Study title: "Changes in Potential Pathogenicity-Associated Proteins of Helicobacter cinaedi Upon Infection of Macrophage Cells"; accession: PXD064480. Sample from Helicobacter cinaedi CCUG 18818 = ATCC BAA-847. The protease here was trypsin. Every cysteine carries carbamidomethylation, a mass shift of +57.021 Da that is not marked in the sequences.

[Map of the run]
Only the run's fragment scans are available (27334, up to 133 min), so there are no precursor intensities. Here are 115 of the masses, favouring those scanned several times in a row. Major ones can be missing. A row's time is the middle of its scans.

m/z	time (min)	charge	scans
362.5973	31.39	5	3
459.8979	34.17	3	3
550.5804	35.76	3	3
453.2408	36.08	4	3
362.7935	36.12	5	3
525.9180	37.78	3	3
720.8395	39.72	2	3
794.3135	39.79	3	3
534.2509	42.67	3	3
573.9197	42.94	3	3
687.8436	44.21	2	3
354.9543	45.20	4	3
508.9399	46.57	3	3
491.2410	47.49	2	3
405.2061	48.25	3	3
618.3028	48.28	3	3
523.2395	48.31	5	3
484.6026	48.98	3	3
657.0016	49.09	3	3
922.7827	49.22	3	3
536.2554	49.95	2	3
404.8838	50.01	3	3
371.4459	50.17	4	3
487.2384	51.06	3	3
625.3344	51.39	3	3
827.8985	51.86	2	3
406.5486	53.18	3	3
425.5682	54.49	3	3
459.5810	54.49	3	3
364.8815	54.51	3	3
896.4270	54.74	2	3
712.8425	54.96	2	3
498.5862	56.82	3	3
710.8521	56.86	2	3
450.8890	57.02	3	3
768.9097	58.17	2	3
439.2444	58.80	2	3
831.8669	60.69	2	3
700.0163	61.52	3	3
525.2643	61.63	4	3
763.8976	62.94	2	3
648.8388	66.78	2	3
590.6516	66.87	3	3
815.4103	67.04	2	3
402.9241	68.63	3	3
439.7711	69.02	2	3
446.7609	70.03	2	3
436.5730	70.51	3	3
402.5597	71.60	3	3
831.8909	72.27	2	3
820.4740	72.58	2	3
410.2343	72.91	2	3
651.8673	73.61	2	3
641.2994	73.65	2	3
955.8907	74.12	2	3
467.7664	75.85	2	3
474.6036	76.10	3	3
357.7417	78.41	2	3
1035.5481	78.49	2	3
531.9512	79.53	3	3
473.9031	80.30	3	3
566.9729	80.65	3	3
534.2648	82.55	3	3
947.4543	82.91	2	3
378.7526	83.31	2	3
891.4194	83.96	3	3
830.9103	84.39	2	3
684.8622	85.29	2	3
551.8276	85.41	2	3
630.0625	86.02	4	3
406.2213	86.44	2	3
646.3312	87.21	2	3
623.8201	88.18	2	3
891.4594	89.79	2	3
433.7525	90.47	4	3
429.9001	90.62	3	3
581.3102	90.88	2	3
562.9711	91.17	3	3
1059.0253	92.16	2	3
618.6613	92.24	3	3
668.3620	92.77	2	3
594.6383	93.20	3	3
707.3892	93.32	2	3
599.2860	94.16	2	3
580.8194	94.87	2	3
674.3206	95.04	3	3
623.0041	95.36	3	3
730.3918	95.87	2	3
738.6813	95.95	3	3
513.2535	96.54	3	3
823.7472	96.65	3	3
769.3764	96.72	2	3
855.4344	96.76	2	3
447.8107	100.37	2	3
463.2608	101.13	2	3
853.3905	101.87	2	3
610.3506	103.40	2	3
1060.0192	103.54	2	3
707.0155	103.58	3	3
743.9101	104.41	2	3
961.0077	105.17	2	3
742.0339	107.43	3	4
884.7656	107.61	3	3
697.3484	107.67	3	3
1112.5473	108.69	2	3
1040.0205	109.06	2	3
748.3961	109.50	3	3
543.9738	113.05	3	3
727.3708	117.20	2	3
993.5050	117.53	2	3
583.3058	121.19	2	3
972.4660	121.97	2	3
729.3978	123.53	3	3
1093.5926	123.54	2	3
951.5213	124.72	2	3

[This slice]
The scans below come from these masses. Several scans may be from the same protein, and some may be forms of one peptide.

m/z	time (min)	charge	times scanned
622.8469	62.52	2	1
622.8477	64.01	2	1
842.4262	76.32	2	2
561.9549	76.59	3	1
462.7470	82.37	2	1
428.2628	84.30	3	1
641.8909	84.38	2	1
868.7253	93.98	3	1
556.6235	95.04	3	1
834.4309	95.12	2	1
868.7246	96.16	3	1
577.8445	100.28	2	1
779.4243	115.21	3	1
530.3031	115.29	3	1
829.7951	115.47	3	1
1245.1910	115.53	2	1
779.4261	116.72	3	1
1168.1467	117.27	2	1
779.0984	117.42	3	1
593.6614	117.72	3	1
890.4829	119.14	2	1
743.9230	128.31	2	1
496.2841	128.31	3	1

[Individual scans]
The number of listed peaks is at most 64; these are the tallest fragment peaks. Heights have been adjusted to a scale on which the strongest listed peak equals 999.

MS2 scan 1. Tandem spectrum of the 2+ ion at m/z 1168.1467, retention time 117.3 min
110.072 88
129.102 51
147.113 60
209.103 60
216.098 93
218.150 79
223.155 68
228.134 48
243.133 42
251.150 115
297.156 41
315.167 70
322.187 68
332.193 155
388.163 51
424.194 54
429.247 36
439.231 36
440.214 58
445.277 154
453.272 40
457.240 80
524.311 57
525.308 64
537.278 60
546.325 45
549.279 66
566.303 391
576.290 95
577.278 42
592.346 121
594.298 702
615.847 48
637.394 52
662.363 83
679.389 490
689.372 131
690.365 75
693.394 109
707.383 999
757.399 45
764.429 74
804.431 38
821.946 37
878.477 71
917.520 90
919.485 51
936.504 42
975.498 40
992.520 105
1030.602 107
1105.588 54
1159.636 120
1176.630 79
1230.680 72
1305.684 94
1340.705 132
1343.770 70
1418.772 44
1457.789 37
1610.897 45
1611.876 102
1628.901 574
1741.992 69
Peak identities: imm(H) = 110.072 | y(1)-H2O = 129.102 | y(1) = 147.113 | int. AH = 209.103 | int. SQ = 216.098 | y(2) = 218.150 | int. HL-CO = 223.155 | int. LN = 228.134 | int. IE = 243.133 | int. HL = 251.150 | y(3)-NH3 = 315.167 | int. AHL = 322.187 | y(3) = 332.193 | int. SQAH = 424.194 | a(5) = 429.247 | b(5)-H2O = 439.231 | b(5)-NH3 = 440.214 | y(4) = 445.277 | int. PLIE = 453.272 | b(5) = 457.240 | int. PLIEA = 524.311 | a(6) = 566.303 | b(6)-H2O = 576.290 | b(6)-NH3 = 577.278 | y(5) = 592.346 | b(6) = 594.298 | b(12)^2+ = 615.847 | int. PLIEAL = 637.394 | a(7) = 679.389 | b(7)-H2O = 689.372 | b(7)-NH3 = 690.365 | y(6) = 693.394 | b(7) = 707.383 | y(7) = 764.429 | b(8) = 804.431 | b(16)^2+ = 821.946 | y(8) = 878.477 | b(9) = 917.520 | y(9)-NH3 = 975.498 | y(9) = 992.520 | b(10) = 1030.602 | y(10) = 1105.588 | b(11) = 1159.636 | y(11) = 1176.630 | b(12) = 1230.680 | y(12) = 1305.684 | b(13) = 1343.770 | y(13) = 1418.772 | b(14) = 1457.789 | y(15)-H2O = 1610.897 | y(15)-NH3 = 1611.876 | y(15) = 1628.901 | y(16) = 1741.992
Candidate: GLSQAHLPLIEALNNATFLNAK
Assignment confidence: secure
From: Phosphate acetyltransferase (pta, A0AAI8MPI6)

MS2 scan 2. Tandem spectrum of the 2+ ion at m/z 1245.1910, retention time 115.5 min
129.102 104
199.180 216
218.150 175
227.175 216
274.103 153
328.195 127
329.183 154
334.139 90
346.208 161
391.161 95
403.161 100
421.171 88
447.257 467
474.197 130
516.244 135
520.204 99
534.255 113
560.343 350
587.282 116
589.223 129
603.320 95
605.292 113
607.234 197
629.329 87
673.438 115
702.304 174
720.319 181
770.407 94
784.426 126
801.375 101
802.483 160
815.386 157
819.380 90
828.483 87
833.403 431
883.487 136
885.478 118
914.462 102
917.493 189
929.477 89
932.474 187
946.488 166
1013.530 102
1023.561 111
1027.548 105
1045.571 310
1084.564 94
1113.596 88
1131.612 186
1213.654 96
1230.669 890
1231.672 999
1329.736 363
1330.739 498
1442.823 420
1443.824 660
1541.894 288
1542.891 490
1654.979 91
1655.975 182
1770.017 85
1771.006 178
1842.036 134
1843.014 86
Peak identities: y(1)-H2O = 129.102 | a(2) = 199.180 | y(2) = 218.150 | b(2) = 227.175 | int. SEG = 274.103 | y(3)-NH3 = 329.183 | int. EGF = 334.139 | y(3) = 346.208 | int. GFAD = 391.161 | int. SEGF = 421.171 | y(4) = 447.257 | y(5) = 560.343 | b(6)-H2O = 629.329 | b(8)-H2O = 815.386 | b(8) = 833.403 | y(8) = 917.493 | b(9) = 946.488 | b(10)-H2O = 1027.548 | b(10) = 1045.571 | y(11)-NH3 = 1213.654 | y(11) = 1230.669 | y(11) iso1 = 1231.672 | y(12) = 1329.736 | y(12) iso1 = 1330.739 | y(13) = 1442.823 | y(13) iso1 = 1443.824 | y(14) = 1541.894 | y(14) iso1 = 1542.891 | y(15) = 1654.979 | y(15) iso1 = 1655.975 | y(16) = 1770.017 | y(16) iso1 = 1771.006
Candidate: ILSEGFADIVLVGQKDEILTQAK as its M+2 isotope
Assignment confidence: probable
Also possible: ILSEGFADIVLVGQ(+0.98)KDEILTQAK as its M+1 isotope - outside chance
A deamidated peptide is hard to tell from a heavier isotope of the unmodified one.
From: Phosphate acetyltransferase (pta, A0AAI8MPI6)

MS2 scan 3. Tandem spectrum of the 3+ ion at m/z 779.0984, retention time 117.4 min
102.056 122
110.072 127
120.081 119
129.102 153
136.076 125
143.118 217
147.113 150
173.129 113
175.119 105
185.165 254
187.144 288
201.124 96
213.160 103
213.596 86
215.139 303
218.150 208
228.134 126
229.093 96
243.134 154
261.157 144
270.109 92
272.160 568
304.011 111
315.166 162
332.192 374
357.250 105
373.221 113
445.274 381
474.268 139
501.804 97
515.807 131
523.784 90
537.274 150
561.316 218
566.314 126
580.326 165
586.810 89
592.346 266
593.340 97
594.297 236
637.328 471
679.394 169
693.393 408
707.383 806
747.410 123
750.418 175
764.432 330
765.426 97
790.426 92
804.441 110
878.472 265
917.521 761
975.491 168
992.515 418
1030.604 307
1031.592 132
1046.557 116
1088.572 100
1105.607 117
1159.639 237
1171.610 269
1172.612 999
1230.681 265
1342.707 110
The same neutral mass as scan 1, in a different charge state and at about the same time. The peaks in common include scan 1's y(3), y(4), y(5), y(6), y(7), y(8), y(9) and y(10).
Peak identities: imm(E) = 102.056 | imm(H) = 110.072 | imm(F) = 120.081 | y(1)-H2O = 129.102 | a(2) = 143.118 | y(1) = 147.113 | y(2)-NH3 = 201.124 | int. IE-CO = 215.139 | y(2) = 218.150 | int. LN = 228.134 | int. NN = 229.093 | int. IE = 243.134 | int. FL = 261.157 | y(3)-NH3 = 315.166 | y(3) = 332.192 | y(4) = 445.274 | b(10)^2+ = 515.807 | b(11)^2+ = 580.326 | y(5) = 592.346 | b(6) = 594.297 | y(6) = 693.393 | b(7) = 707.383 | y(7)-NH3 = 747.410 | y(7) = 764.432 | b(8) = 804.441 | y(8) = 878.472 | b(9) = 917.521 | y(9)-NH3 = 975.491 | y(9) = 992.515 | b(10) = 1030.604 | y(10)-NH3 = 1088.572 | y(10) = 1105.607 | b(11) = 1159.639 | b(12) = 1230.681
Candidate: GLSQAHLPLIEALNNATFLNAK
Assignment confidence: secure
From: Phosphate acetyltransferase (pta, A0AAI8MPI6)

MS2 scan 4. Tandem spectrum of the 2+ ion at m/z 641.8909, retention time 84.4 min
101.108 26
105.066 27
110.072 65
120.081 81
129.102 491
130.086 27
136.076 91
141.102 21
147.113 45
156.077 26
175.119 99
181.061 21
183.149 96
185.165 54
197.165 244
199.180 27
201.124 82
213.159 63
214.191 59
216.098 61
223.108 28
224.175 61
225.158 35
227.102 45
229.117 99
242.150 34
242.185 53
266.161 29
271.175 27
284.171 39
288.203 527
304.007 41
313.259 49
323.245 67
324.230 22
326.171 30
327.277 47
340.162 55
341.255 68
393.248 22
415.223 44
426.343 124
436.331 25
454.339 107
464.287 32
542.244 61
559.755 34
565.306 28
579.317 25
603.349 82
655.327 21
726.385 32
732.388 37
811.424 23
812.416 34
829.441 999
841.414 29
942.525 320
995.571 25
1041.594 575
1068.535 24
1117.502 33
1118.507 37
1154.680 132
Peak identities: a(1) = 101.108 | y(1) = 175.119 | int. IV-CO = 185.165 | int. VT = 201.124 | int. IV = 213.159 | a(2) = 214.191 | b(2)-H2O = 224.175 | b(2)-NH3 = 225.158 | int. PE = 227.102 | int. EV = 229.117 | b(2) = 242.185 | y(2)-NH3 = 271.175 | y(2) = 288.203 | a(3) = 313.259 | b(3)-H2O = 323.245 | b(3)-NH3 = 324.230 | int. PEV = 326.171 | b(3) = 341.255 | y(7)^2+ = 415.223 | a(4) = 426.343 | b(4)-H2O = 436.331 | b(4) = 454.339 | int. PEVTD = 542.244 | y(5) = 603.349 | int. PEVTDL = 655.327 | y(6) = 732.388 | y(7)-H2O = 811.424 | y(7)-NH3 = 812.416 | y(7) = 829.441 | y(8) = 942.525 | b(9) = 995.571 | y(9) = 1041.594 | y(10) = 1154.680
Candidate: KIVLPEVTDLR
Assignment confidence: secure
From: Phosphate acetyltransferase (pta, A0AAI8MPI6)

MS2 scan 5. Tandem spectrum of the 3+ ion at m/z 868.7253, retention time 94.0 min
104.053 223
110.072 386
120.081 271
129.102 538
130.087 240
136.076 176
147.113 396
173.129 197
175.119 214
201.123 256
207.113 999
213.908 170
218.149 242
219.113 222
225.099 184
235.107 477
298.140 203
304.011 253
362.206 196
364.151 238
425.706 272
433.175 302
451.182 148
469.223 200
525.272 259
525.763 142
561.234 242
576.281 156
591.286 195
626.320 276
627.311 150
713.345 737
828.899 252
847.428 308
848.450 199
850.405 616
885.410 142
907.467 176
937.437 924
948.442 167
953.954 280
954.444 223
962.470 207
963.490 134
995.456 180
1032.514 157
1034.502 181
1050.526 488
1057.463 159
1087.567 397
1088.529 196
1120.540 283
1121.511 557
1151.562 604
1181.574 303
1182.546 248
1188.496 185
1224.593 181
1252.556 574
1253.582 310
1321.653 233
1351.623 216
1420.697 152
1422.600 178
Peak identities: imm(M) = 104.053 | imm(H) = 110.072 | imm(F) = 120.081 | y(1)-H2O = 129.102 | y(1)-NH3 = 130.087 | imm(Y) = 136.076 | y(1) = 147.113 | y(2)-NH3 = 201.123 | a(2) = 207.113 | y(2) = 218.149 | int. HS = 225.099 | b(2) = 235.107 | y(4) = 362.206 | b(3) = 364.151 | y(8)^2+ = 425.706 | b(4)-H2O = 433.175 | b(4) = 451.182 | y(9)^2+ = 469.223 | y(5) = 525.272 | y(10)^2+ = 525.763 | b(10)^2+ = 561.234 | y(11)^2+ = 591.286 | y(6) = 626.320 | y(7) = 713.345 | y(8) = 850.405 | y(17)^2+ = 885.410 | y(9) = 937.437 | y(18)^2+ = 953.954 | y(10)-H2O = 1032.514 | y(10) = 1050.526 | b(10)-CH4SO = 1057.463 | y(11) = 1181.574 | b(11)-CH4SO = 1188.496 | b(13) = 1422.600
Candidate: SFESVM(+15.99)HSEAMVAMLSHSTYGSAK as its M+1 isotope
Assignment confidence: secure
From: Phosphate acetyltransferase (pta, A0AAI8MPI6)

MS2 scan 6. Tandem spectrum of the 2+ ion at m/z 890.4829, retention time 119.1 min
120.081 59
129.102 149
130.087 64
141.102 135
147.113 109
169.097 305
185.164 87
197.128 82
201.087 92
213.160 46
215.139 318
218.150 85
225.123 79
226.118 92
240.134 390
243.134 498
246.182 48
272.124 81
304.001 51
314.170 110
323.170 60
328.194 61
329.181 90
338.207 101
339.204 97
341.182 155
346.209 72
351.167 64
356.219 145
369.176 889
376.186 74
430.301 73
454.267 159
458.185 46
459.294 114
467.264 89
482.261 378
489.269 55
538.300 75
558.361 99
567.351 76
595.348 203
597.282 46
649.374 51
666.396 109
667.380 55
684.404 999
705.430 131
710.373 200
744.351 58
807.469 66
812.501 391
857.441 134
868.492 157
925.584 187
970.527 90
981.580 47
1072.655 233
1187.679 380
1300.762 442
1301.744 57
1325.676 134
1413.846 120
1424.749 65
Peak identities: imm(F) = 120.081 | y(1)-H2O = 129.102 | y(1)-NH3 = 130.087 | y(1) = 147.113 | a(2) = 215.139 | b(2)-H2O = 225.123 | b(2) = 243.134 | y(2) = 246.182 | b(3)-H2O = 338.207 | b(3) = 356.219 | y(4) = 430.301 | int. N(+0.98)DNL = 458.185 | y(6) = 558.361 | y(7) = 705.430 | y(8) = 868.492 | y(9) = 981.580 | y(12) = 1325.676 | y(13) = 1424.749
Candidate: ELLVN(+0.98)DNLYFGAALVK
Assignment confidence: uncertain
Also possible: ELLVNDN(+0.98)LYFGAALVK - outside chance
The peaks do not settle the modification site.
From: Phosphate acetyltransferase (pta, A0AAI8MPI6)

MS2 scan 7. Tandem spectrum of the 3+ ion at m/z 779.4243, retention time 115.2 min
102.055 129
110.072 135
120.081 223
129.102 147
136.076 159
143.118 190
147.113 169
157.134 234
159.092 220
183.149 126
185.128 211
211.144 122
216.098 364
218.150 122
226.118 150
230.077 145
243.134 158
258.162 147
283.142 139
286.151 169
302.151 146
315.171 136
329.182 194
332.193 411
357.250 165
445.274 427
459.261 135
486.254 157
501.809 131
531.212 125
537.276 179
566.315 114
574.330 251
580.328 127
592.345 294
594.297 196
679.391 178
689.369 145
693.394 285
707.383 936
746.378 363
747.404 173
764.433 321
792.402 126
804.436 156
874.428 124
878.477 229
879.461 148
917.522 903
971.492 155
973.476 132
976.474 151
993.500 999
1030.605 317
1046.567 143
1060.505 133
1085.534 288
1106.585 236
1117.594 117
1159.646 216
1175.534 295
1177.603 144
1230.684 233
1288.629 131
Relative to scan 1, the neutral mass is about 0.97 Da heavier. Shared peaks include scan 1's b(12), y(1), y(2), y(3), y(4), y(5), y(6) and y(7). Shifted by that mass: that scan's y(8) to 879.461, y(9) to 993.500.
Peak identities: imm(E) = 102.055 | imm(H) = 110.072 | imm(F) = 120.081 | y(1)-H2O = 129.102 | a(2) = 143.118 | y(1) = 147.113 | int. AL-CO = 157.134 | int. LP-CO = 183.149 | int. AL = 185.128 | int. LP = 211.144 | int. SQ = 216.098 | y(2) = 218.150 | int. NN(+0.98) = 230.077 | int. IE = 243.134 | int. LSQ = 329.182 | y(3) = 332.193 | y(4) = 445.274 | b(9)^2+ = 459.261 | b(11)^2+ = 580.328 | y(5) = 592.345 | b(6) = 594.297 | a(7) = 679.391 | b(7)-H2O = 689.369 | y(6) = 693.394 | b(7) = 707.383 | y(7)-NH3 = 747.404 | y(7) = 764.433 | b(8) = 804.436 | y(8) = 879.461 | b(9) = 917.522 | y(9)-NH3 = 976.474 | y(9) = 993.500 | b(10) = 1030.605 | y(10) = 1106.585 | b(11) = 1159.646 | b(12) = 1230.684
Candidate: GLSQAHLPLIEALNN(+0.98)ATFLNAK
Assignment confidence: uncertain
Also possible: GLSQAHLPLIEALN(+0.98)NATFLNAK - uncertain
The peaks do not settle the modification site.
From: Phosphate acetyltransferase (pta, A0AAI8MPI6)

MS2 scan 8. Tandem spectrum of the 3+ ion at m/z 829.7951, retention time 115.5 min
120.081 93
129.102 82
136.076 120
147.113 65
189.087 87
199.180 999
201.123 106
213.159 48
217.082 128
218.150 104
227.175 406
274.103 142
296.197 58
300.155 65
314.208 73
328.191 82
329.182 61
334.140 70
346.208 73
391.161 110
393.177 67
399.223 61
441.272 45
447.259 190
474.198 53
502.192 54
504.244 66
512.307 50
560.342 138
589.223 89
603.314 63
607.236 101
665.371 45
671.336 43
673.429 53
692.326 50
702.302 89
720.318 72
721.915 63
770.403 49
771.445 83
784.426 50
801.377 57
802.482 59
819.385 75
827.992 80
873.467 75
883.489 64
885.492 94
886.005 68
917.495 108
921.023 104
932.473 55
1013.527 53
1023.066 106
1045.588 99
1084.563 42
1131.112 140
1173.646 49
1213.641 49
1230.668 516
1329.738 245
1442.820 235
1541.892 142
Peak identities: imm(F) = 120.081 | y(1)-H2O = 129.102 | y(1) = 147.113 | int. SE-CO = 189.087 | a(2) = 199.180 | y(2)-NH3 = 201.123 | int. IV = 213.159 | int. SE = 217.082 | y(2) = 218.150 | b(2) = 227.175 | int. SEG = 274.103 | b(3)-H2O = 296.197 | int. ADI = 300.155 | b(3) = 314.208 | y(3)-NH3 = 329.182 | int. EGF = 334.140 | y(3) = 346.208 | int. GFAD = 391.161 | int. ADIV = 399.223 | int. DIVL = 441.272 | y(4) = 447.259 | y(5) = 560.342 | y(12)^2+ = 665.371 | y(6) = 673.429 | y(13)^2+ = 721.915 | y(14)^2+ = 771.445 | y(15)^2+ = 827.992 | y(8) = 917.495 | y(17)^2+ = 921.023 | y(19)^2+ = 1023.066 | y(9) = 1045.588 | y(21)^2+ = 1131.112 | y(10) = 1173.646 | y(11)-NH3 = 1213.641 | y(11) = 1230.668 | y(12) = 1329.738 | y(13) = 1442.820 | y(14) = 1541.892
Candidate: ILSEGFADIVLVGQKDEILTQAK
Assignment confidence: secure
From: Phosphate acetyltransferase (pta, A0AAI8MPI6)

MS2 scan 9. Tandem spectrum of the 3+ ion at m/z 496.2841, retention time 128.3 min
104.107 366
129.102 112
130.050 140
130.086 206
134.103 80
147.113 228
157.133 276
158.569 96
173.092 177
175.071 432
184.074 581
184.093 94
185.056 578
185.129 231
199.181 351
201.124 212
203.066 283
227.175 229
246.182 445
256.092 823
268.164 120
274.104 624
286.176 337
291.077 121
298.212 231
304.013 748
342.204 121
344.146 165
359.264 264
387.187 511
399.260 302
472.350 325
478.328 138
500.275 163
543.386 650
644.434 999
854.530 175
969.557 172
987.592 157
Peak identities: y(1)-H2O = 129.102 | y(1)-NH3 = 130.086 | y(1) = 147.113 | int. AL-CO = 157.133 | int. TA = 173.092 | a(2) = 175.071 | b(2)-H2O = 185.056 | int. AL = 185.129 | int. LL-CO = 199.181 | b(2) = 203.066 | int. LL = 227.175 | y(2) = 246.182 | b(3)-H2O = 256.092 | int. LTA-H2O = 268.164 | b(3) = 274.104 | int. LTA = 286.176 | int. ALL = 298.212 | int. LLD = 342.204 | int. LDD = 344.146 | y(3) = 359.264 | b(4) = 387.187 | int. LTAL = 399.260 | y(4) = 472.350 | b(5) = 500.275 | y(5) = 543.386 | y(6) = 644.434 | y(8)-H2O = 854.530 | y(9)-H2O = 969.557
Candidate: DSALLDDLTALLVK
Assignment confidence: secure
From: Phosphate acetyltransferase (pta, A0AAI8MPI6)

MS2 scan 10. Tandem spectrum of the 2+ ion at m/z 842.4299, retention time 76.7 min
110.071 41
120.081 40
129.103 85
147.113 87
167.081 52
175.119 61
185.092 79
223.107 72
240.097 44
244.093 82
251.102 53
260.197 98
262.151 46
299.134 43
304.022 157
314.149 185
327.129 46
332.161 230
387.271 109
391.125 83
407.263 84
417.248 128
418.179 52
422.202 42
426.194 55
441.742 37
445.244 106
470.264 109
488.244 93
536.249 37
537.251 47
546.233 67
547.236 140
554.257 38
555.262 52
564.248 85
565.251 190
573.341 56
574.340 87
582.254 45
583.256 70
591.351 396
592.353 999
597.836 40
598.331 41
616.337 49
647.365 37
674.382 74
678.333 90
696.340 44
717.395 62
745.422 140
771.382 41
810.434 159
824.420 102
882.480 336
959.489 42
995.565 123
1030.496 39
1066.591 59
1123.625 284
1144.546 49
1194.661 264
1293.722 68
Peak identities: imm(H) = 110.071 | y(1) = 175.119 | b(3) = 244.093 | b(4)-CH4SO = 327.129 | y(3) = 387.271 | b(4) = 391.125 | y(8)^2+ = 441.742 | b(7)-CH4SO = 554.257 | y(5) = 573.341 | y(12)^2+ = 597.836 | y(13)^2+ = 647.365 | y(6) = 674.382 | y(7) = 745.422 | parent-CH4SO^2+ = 810.434 | y(8) = 882.480 | y(9) = 995.565 | y(10) = 1066.591 | y(11) = 1123.625 | y(12) = 1194.661 | y(13) = 1293.722
Candidate: ADGM(+15.99)VAGAIHATADVLR
Assignment confidence: secure
From: Phosphate acetyltransferase (pta, A0AAI8MPI6)

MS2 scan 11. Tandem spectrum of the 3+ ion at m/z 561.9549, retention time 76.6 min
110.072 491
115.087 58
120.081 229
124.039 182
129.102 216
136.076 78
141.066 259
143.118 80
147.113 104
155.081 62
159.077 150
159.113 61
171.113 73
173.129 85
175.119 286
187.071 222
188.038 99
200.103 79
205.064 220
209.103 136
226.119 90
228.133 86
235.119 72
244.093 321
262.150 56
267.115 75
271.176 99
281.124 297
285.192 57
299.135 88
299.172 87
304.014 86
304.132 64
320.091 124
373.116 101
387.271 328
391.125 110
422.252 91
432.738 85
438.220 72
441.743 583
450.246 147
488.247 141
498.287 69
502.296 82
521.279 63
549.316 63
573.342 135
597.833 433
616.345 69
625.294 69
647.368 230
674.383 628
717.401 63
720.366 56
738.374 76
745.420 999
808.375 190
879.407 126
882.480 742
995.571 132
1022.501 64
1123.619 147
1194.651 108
The same neutral mass as scan 10, at another charge and at about the same time. Shared peaks include that scan's y(7), y(8), y(8)^2+, y(9), y(11), y(12), y(12)^2+ and y(13)^2+.
Peak identities: imm(H) = 110.072 | int. VA-CO = 143.118 | a(2) = 159.077 | int. VA = 171.113 | y(1) = 175.119 | b(2) = 187.071 | int. AGA = 200.103 | int. GM(+15.99) = 205.064 | int. HA = 209.103 | int. VAG = 228.133 | b(3) = 244.093 | y(2)-NH3 = 271.176 | int. VAGA = 299.172 | int. GM(+15.99)V = 304.132 | int. DGM(+15.99) = 320.091 | b(4)-H2O = 373.116 | y(3) = 387.271 | b(4) = 391.125 | y(8)-H2O^2+ = 432.738 | y(8)^2+ = 441.743 | y(9)^2+ = 498.287 | y(4) = 502.296 | y(12)^2+ = 597.833 | b(8)-CH4SO = 625.294 | y(13)^2+ = 647.368 | y(6) = 674.383 | b(9)-CH4SO = 738.374 | y(7) = 745.420 | y(8) = 882.480 | y(9) = 995.571 | y(11) = 1123.619 | y(12) = 1194.651
Candidate: ADGM(+15.99)VAGAIHATADVLR
Assignment confidence: secure
From: Phosphate acetyltransferase (pta, A0AAI8MPI6)

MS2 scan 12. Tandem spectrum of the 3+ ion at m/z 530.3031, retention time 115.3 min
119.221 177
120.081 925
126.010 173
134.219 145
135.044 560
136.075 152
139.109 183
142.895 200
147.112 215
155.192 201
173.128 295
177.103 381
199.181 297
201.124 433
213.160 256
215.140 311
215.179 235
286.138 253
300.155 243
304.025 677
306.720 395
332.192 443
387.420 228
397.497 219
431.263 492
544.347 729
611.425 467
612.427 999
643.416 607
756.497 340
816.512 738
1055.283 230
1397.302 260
Against scan 8, the neutral mass is about 898.48 Da lighter. Shared peaks include that scan's y(1). Moved by the same mass: that scan's y(11) to 332.192 (y(3) here), y(12) to 431.263 (y(4) here), y(13) to 544.347 (y(5) here), y(14) to 643.416 (y(6) here).
Peak identities: imm(F) = 120.081 | y(1) = 147.112 | a(2) = 199.181 | int. ADI = 300.155 | y(3) = 332.192 | y(4) = 431.263 | y(5) = 544.347 | y(6) = 643.416 | y(7) = 756.497
Candidate: ILSEGFADIVLVGQK
Assignment confidence: probable
From: Phosphate acetyltransferase (pta, A0AAI8MPI6)

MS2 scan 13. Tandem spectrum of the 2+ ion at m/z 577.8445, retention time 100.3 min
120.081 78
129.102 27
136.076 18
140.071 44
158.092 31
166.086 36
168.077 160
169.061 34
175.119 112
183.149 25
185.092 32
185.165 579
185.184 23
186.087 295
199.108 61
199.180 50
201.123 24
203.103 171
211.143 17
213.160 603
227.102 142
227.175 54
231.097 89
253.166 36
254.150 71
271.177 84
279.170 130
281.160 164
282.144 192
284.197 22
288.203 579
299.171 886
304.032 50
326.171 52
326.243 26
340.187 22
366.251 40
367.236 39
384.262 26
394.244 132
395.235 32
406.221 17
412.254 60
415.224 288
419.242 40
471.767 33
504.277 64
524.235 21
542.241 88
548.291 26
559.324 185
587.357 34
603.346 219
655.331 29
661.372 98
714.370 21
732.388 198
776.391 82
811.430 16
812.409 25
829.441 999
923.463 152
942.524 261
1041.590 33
Compared with scan 4, this peptide measures about 128.09 Da lighter. Shared peaks include scan 4's y(1), y(2), y(5), y(6), y(7), y(7)^2+, y(8) and y(9). Shifted by that mass: that scan's b(3) to 213.160 (b(2) here), b(4) to 326.243 (b(3) here).
Peak identities: y(1)-NH3 = 158.092 | y(1) = 175.119 | int. LP-CO = 183.149 | a(2) = 185.165 | int. PE-CO = 199.108 | int. VT = 201.123 | int. LP = 211.143 | b(2) = 213.160 | int. PE = 227.102 | y(2)-NH3 = 271.177 | y(2) = 288.203 | int. PEV = 326.171 | b(3) = 326.243 | int. LPE = 340.187 | y(7)-H2O^2+ = 406.221 | y(7)^2+ = 415.224 | y(8)^2+ = 471.767 | y(4) = 504.277 | int. PEVTD = 542.241 | y(5) = 603.346 | int. PEVTDL = 655.331 | y(6) = 732.388 | y(7)-H2O = 811.430 | y(7)-NH3 = 812.409 | y(7) = 829.441 | y(8) = 942.524 | y(9) = 1041.590
Candidate: IVLPEVTDLR
Assignment confidence: secure
From: Phosphate acetyltransferase (pta, A0AAI8MPI6)

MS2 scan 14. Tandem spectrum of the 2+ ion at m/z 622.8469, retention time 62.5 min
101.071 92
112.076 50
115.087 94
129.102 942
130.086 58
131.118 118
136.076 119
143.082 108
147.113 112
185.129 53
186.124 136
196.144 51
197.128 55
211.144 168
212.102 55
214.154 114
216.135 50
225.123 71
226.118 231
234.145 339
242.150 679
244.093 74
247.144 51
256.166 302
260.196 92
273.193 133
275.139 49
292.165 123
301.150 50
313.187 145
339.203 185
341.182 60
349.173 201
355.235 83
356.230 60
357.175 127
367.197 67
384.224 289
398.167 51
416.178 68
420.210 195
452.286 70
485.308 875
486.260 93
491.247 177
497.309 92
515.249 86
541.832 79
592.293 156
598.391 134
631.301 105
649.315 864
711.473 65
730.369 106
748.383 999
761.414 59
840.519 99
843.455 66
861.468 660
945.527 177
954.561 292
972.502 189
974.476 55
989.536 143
Peak identities: imm(Q) = 101.071 | a(2) = 115.087 | y(1)-H2O = 129.102 | y(1)-NH3 = 130.086 | b(2) = 143.082 | y(1) = 147.113 | int. AL = 185.129 | int. LQ-CO = 214.154 | y(2)-H2O = 216.135 | y(2) = 234.145 | int. LQ = 242.150 | b(3) = 256.166 | int. GTAA = 301.150 | int. ALQ = 313.187 | y(3) = 349.173 | int. LQI = 355.235 | a(4) = 356.230 | b(4)-NH3 = 367.197 | b(4) = 384.224 | y(4) = 420.210 | y(10)-H2O^2+ = 486.260 | y(5) = 491.247 | b(5) = 497.309 | y(6) = 592.293 | y(7)-H2O = 631.301 | y(7) = 649.315 | y(8)-H2O = 730.369 | y(8) = 748.383 | y(9)-H2O = 843.455 | y(9) = 861.468 | y(10)-NH3 = 972.502
Candidate: AALQIVGTAADSK
Assignment confidence: secure
From: Phosphate acetyltransferase (pta, A0AAI8MPI6)

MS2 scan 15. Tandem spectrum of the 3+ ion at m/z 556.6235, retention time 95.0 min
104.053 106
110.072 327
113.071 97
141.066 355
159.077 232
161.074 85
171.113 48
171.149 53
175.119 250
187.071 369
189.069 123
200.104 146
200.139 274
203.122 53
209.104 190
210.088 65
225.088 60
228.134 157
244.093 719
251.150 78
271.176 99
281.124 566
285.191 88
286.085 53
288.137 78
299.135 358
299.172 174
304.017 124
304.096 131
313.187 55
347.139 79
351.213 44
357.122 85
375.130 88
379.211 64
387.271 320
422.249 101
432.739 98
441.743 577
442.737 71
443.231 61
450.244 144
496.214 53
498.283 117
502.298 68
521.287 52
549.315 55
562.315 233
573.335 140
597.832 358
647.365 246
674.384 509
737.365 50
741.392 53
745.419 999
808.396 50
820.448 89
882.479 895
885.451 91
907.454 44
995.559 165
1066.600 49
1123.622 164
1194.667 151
Relative to scan 11, the neutral mass is about 15.99 Da lighter. Recurring here: scan 11's y(8), y(8)^2+, y(9), y(9)^2+, y(11), y(12), y(12)^2+ and y(13)^2+. Moved by the same mass: that scan's b(4) to 375.130.
Peak identities: imm(M) = 104.053 | imm(H) = 110.072 | a(2) = 159.077 | int. GM-CO = 161.074 | int. VA = 171.113 | y(1) = 175.119 | b(2) = 187.071 | int. GM = 189.069 | int. AGA = 200.104 | int. HA = 209.104 | int. VAG = 228.134 | b(3) = 244.093 | int. IH = 251.150 | y(2)-NH3 = 271.176 | int. GMV = 288.137 | int. VAGA = 299.172 | int. DGM = 304.096 | int. AGAI = 313.187 | a(4) = 347.139 | b(4)-H2O = 357.122 | b(4) = 375.130 | int. GAIH = 379.211 | y(3) = 387.271 | y(8)-H2O^2+ = 432.739 | y(8)^2+ = 441.743 | y(9)^2+ = 498.283 | y(4) = 502.298 | y(11)^2+ = 562.315 | y(5) = 573.335 | y(12)^2+ = 597.832 | y(13)^2+ = 647.365 | y(6) = 674.384 | y(15)^2+ = 741.392 | y(7) = 745.419 | y(8) = 882.479 | y(9) = 995.559 | y(10) = 1066.600 | y(11) = 1123.622 | y(12) = 1194.667
Candidate: ADGMVAGAIHATADVLR
Assignment confidence: secure
From: Phosphate acetyltransferase (pta, A0AAI8MPI6)

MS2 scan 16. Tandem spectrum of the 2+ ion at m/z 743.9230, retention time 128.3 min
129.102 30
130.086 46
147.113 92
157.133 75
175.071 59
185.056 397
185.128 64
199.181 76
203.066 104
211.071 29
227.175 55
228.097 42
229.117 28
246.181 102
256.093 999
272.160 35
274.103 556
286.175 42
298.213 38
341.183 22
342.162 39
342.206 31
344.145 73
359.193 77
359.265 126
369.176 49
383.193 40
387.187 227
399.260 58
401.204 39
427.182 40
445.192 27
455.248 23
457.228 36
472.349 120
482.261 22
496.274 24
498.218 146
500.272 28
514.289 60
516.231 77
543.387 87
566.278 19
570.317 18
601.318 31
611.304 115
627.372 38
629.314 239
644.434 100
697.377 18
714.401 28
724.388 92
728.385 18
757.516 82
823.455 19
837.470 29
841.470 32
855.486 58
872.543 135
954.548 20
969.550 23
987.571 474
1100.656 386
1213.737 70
The same neutral mass as scan 9, in a different charge state and at about the same time. Recurring here: that scan's b(4), b(5), y(1), y(2), y(3), y(4), y(5) and y(6).
Peak identities: y(1)-H2O = 129.102 | y(1)-NH3 = 130.086 | y(1) = 147.113 | int. AL-CO = 157.133 | a(2) = 175.071 | b(2)-H2O = 185.056 | int. AL = 185.128 | int. LL-CO = 199.181 | b(2) = 203.066 | int. LL = 227.175 | int. LD = 229.117 | y(2) = 246.181 | b(3)-H2O = 256.093 | int. SAL = 272.160 | b(3) = 274.103 | int. LTA = 286.175 | int. ALL = 298.213 | int. LDD = 344.145 | a(4) = 359.193 | y(3) = 359.265 | b(4)-H2O = 369.176 | b(4) = 387.187 | int. LTAL = 399.260 | int. DLTA = 401.204 | int. DDLT = 445.192 | int. LLDD = 457.228 | y(4) = 472.349 | b(5)-H2O = 482.261 | b(5) = 500.272 | y(5) = 543.387 | y(6) = 644.434 | y(7) = 757.516 | y(8) = 872.543 | y(9) = 987.571 | y(10) = 1100.656 | y(11) = 1213.737
Candidate: DSALLDDLTALLVK
Assignment confidence: secure
From: Phosphate acetyltransferase (pta, A0AAI8MPI6)

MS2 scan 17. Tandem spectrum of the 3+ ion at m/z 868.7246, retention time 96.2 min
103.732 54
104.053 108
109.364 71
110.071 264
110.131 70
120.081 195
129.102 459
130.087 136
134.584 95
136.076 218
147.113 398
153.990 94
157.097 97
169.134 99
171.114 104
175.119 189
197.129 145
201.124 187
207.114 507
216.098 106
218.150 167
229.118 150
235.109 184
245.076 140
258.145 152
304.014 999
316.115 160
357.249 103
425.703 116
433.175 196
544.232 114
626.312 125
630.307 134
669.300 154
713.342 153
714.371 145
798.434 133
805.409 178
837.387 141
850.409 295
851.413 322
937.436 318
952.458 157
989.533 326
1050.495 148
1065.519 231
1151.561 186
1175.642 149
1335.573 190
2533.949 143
Peak identities: imm(M) = 104.053 | imm(H) = 110.071 | imm(F) = 120.081 | y(1)-H2O = 129.102 | y(1)-NH3 = 130.087 | imm(Y) = 136.076 | y(1) = 147.113 | y(2)-NH3 = 201.124 | a(2) = 207.114 | int. GSA = 216.098 | y(2) = 218.150 | b(2) = 235.109 | y(8)^2+ = 425.703 | b(4)-H2O = 433.175 | b(10)-H2O^2+ = 544.232 | y(6) = 626.312 | y(7) = 713.342 | y(8) = 850.409 | y(8) iso1 = 851.413 | y(9) = 937.436 | b(12) = 1335.573
Candidate: SFESVMHSEAMVAM(+15.99)LSHSTYGSAK as its M+1 isotope
Assignment confidence: favoured
Also possible: SFESVMHSEAM(+15.99)VAMLSHSTYGSAK as its M+1 isotope - outside chance
The peaks do not settle the modification site.
From: Phosphate acetyltransferase (pta, A0AAI8MPI6)

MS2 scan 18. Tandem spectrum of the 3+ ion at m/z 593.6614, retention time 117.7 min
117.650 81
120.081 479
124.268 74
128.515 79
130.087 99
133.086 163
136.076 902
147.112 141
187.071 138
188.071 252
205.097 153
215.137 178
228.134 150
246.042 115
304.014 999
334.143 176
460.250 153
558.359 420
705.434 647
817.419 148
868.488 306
Peak identities: imm(F) = 120.081 | y(1)-NH3 = 130.087 | imm(Y) = 136.076 | y(1) = 147.112 | int. FG = 205.097 | a(2) = 215.137 | int. NL = 228.134 | y(6) = 558.359 | y(7) = 705.434 | y(8) = 868.488
Candidate: ELLVNDNLYFGAALVK
Assignment confidence: probable
From: Phosphate acetyltransferase (pta, A0AAI8MPI6)

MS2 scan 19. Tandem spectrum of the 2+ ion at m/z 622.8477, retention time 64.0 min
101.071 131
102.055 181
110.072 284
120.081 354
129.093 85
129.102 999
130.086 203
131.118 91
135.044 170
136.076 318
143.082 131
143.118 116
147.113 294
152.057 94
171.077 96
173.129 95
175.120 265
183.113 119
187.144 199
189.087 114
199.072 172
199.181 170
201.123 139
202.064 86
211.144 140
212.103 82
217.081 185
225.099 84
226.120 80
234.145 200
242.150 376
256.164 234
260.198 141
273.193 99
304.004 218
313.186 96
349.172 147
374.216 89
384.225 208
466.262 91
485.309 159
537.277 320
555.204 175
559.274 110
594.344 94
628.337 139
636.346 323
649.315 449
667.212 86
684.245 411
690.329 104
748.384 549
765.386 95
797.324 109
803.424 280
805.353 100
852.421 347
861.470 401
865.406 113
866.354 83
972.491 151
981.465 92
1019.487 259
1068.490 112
Same precursor as scan 14. Shared peaks include scan 14's b(3), b(4), y(1), y(2), y(3), y(7), y(8) and y(9).
Peak identities: imm(Q) = 101.071 | y(1)-H2O = 129.102 | y(1)-NH3 = 130.086 | b(2) = 143.082 | y(1) = 147.113 | y(2) = 234.145 | b(3) = 256.164 | int. ALQ = 313.186 | y(3) = 349.172 | b(4) = 384.225 | y(7) = 649.315 | y(8) = 748.384 | y(9) = 861.470
Candidate: AALQIVGTAADSK
Assignment confidence: secure
From: Phosphate acetyltransferase (pta, A0AAI8MPI6)

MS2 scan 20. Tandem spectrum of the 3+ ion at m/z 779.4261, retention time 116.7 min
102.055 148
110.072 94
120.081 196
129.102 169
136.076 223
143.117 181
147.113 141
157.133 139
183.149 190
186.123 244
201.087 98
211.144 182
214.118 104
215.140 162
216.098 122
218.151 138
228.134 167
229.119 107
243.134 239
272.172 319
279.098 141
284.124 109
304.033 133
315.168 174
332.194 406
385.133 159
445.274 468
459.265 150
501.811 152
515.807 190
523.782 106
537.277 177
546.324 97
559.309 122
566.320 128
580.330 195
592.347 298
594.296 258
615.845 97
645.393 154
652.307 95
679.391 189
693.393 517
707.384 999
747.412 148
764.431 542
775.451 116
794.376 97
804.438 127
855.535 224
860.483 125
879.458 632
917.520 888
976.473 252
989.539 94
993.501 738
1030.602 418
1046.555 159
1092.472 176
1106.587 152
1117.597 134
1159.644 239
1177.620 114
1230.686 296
Against scan 1, the neutral mass is about 0.98 Da heavier. Recurring here: scan 1's b(12)^2+, y(1), y(2), y(3), y(4), y(5), y(6) and y(7). Moved by the same mass: that scan's y(8) to 879.458, y(9) to 993.501, y(10) to 1106.587, y(11) to 1177.620.
Peak identities: imm(E) = 102.055 | imm(H) = 110.072 | imm(F) = 120.081 | y(1)-H2O = 129.102 | a(2) = 143.117 | y(1) = 147.113 | int. LP-CO = 183.149 | int. EA = 201.087 | int. LP = 211.144 | int. IE-CO = 215.140 | int. SQ = 216.098 | y(2) = 218.151 | int. LN = 228.134 | int. IE = 243.134 | y(3)-NH3 = 315.168 | y(3) = 332.194 | y(4) = 445.274 | b(9)^2+ = 459.265 | b(10)^2+ = 515.807 | b(11)^2+ = 580.330 | y(5) = 592.347 | b(6) = 594.296 | b(12)^2+ = 615.845 | a(7) = 679.391 | y(6) = 693.393 | b(7) = 707.384 | y(7)-NH3 = 747.412 | y(7) = 764.431 | b(8) = 804.438 | y(8) = 879.458 | b(9) = 917.520 | y(9)-NH3 = 976.473 | y(9) = 993.501 | b(10) = 1030.602 | y(10) = 1106.587 | b(11) = 1159.644 | y(11) = 1177.620 | b(12) = 1230.686
Candidate: GLSQAHLPLIEALNN(+0.98)ATFLNAK
Assignment confidence: secure
From: Phosphate acetyltransferase (pta, A0AAI8MPI6)

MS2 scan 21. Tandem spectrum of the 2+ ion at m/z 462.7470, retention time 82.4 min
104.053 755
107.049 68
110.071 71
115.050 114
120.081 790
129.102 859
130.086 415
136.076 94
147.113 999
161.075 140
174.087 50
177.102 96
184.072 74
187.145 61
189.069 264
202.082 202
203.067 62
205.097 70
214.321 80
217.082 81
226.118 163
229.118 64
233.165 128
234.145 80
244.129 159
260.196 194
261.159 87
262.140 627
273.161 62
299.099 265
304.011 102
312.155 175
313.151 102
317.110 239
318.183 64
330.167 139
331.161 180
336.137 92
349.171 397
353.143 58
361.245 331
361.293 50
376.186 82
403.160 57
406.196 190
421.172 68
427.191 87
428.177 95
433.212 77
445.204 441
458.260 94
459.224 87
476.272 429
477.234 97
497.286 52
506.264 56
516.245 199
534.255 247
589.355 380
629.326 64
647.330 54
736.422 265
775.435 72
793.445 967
Peak identities: imm(M) = 104.053 | imm(F) = 120.081 | y(1)-H2O = 129.102 | y(1)-NH3 = 130.086 | y(1) = 147.113 | a(2) = 161.075 | int. GF-CO = 177.102 | b(2) = 189.069 | int. GF = 205.097 | int. DT = 217.082 | int. ID = 229.118 | int. FI-CO = 233.165 | y(2) = 260.196 | int. FI = 261.159 | int. IDT-H2O = 312.155 | int. GFI = 318.183 | int. IDT = 330.167 | b(3) = 336.137 | y(3) = 361.245 | int. FID = 376.186 | y(4)-H2O = 458.260 | y(4) = 476.272 | int. FIDT = 477.234 | y(5) = 589.355 | y(6) = 736.422 | y(7)-H2O = 775.435 | y(7) = 793.445
Candidate: MGFIDTIK
Assignment confidence: secure
From: Phosphate acetyltransferase (pta, A0AAI8MPI6)

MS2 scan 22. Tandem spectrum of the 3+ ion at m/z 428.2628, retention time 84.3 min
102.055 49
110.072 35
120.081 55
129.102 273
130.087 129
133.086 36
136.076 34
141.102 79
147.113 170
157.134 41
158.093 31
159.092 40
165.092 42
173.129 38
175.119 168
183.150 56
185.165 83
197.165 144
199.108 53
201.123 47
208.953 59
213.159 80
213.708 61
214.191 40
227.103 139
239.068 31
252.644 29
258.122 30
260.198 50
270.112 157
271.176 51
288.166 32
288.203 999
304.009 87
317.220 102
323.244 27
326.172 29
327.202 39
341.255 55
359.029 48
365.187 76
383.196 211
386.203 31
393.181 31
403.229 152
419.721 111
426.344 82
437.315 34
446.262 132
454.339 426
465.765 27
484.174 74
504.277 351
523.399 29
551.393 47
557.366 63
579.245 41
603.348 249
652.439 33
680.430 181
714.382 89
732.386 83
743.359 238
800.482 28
Same neutral mass as scan 4, in a different charge state and at about the same time. The peaks in common include that scan's b(3), b(4), y(1), y(2), y(5) and y(6).
Peak identities: imm(E) = 102.055 | y(1)-NH3 = 158.093 | int. VT-CO = 173.129 | y(1) = 175.119 | int. IV-CO = 185.165 | int. PE-CO = 199.108 | int. VT = 201.123 | int. IV = 213.159 | a(2) = 214.191 | int. PE = 227.103 | y(4)^2+ = 252.644 | y(2)-NH3 = 271.176 | y(2) = 288.203 | b(3)-H2O = 323.244 | int. PEV = 326.172 | b(3) = 341.255 | y(3)-NH3 = 386.203 | y(3) = 403.229 | a(4) = 426.344 | b(4)-NH3 = 437.315 | b(4) = 454.339 | y(4) = 504.277 | a(5) = 523.399 | b(5) = 551.393 | y(5) = 603.348 | a(6) = 652.439 | b(6) = 680.430 | y(6)-H2O = 714.382 | y(6) = 732.386
Candidate: KIVLPEVTDLR
Assignment confidence: secure
From: Phosphate acetyltransferase (pta, A0AAI8MPI6)

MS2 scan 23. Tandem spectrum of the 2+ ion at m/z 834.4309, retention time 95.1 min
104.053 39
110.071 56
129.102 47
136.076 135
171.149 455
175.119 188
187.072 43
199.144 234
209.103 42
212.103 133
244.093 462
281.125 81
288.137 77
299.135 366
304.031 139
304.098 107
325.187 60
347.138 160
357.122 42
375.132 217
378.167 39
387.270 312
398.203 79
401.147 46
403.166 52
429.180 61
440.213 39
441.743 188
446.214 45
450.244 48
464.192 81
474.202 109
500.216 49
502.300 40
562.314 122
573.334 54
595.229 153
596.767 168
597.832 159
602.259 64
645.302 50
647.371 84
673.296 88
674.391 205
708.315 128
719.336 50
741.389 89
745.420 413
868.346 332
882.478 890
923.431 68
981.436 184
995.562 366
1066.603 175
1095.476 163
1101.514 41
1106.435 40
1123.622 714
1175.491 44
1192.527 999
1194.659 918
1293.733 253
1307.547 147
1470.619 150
Same neutral mass as scan 15, at another charge and at about the same time. Shared peaks include that scan's y(8)^2+, y(9), y(10), y(11), y(11)^2+, y(12), y(12)^2+ and y(13)^2+.
Peak identities: imm(M) = 104.053 | imm(H) = 110.071 | y(1) = 175.119 | b(2) = 187.072 | int. HA = 209.103 | b(3) = 244.093 | int. GMV = 288.137 | int. DGM = 304.098 | a(4) = 347.138 | b(4)-H2O = 357.122 | b(4) = 375.132 | y(3) = 387.270 | int. DGMV = 403.166 | y(8)^2+ = 441.743 | b(5) = 474.202 | y(4) = 502.300 | y(11)^2+ = 562.314 | y(5) = 573.334 | y(12)^2+ = 597.832 | b(7) = 602.259 | a(8) = 645.302 | y(13)^2+ = 647.371 | b(8) = 673.296 | y(7) = 745.420 | y(8) = 882.478 | b(10) = 923.431 | y(9) = 995.562 | y(10) = 1066.603 | y(11) = 1123.622 | y(12) = 1194.659 | y(13) = 1293.733
Candidate: ADGMVAGAIHATADVLR
Assignment confidence: secure
From: Phosphate acetyltransferase (pta, A0AAI8MPI6)
Probably mixed in: VVYDPNLCIMCER (2+, m/z 834.88): b(2) = 199.144 | y(3) = 464.192 | y(4) = 595.229 | y(5) = 708.315 | y(6) = 868.346 | y(7) = 981.436 | y(8) = 1095.476 | y(9) = 1192.527 | y(10) = 1307.547 | y(11) = 1470.619

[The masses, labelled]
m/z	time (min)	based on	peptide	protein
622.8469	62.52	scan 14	AALQIVGTAADSK	pta
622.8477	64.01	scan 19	AALQIVGTAADSK	pta
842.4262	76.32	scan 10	ADGM(+15.99)VAGAIHATADVLR	pta
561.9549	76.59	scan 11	ADGM(+15.99)VAGAIHATADVLR	pta
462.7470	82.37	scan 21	MGFIDTIK	pta
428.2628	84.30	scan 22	KIVLPEVTDLR	pta
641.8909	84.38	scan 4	KIVLPEVTDLR	pta
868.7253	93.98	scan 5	SFESVM(+15.99)HSEAMVAMLSHSTYGSAK as its M+1 isotope	pta
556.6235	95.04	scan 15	ADGMVAGAIHATADVLR	pta
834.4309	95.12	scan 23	ADGMVAGAIHATADVLR	pta
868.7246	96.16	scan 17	SFESVMHSEAMVAM(+15.99)LSHSTYGSAK as its M+1 isotope (site uncertain)	pta
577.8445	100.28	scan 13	IVLPEVTDLR	pta
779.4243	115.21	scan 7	GLSQAHLPLIEALNN(+0.98)ATFLNAK (site uncertain)	pta
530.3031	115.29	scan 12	ILSEGFADIVLVGQK	pta
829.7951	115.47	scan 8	ILSEGFADIVLVGQKDEILTQAK	pta
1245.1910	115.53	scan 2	ILSEGFADIVLVGQKDEILTQAK as its M+2 isotope	pta
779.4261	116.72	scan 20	GLSQAHLPLIEALNN(+0.98)ATFLNAK	pta
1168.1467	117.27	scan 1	GLSQAHLPLIEALNNATFLNAK	pta
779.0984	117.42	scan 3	GLSQAHLPLIEALNNATFLNAK	pta
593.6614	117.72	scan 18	ELLVNDNLYFGAALVK	pta
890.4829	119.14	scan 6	ELLVN(+0.98)DNLYFGAALVK (site uncertain)	pta
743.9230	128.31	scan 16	DSALLDDLTALLVK	pta
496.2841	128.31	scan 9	DSALLDDLTALLVK	pta

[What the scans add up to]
- Scans 1, 2, 3, 4, 5, 6, 7, 8, 9, 10, 11, 12, 13, 14, 15, 16, 17, 18, 19, 20, 21, 22 and 23: 11 peptides of Phosphate acetyltransferase (pta, A0AAI8MPI6). These scans cover residues 1-8, 17-27, 35-93, 107-122, 126-155 and 202-225 of its 338 residues.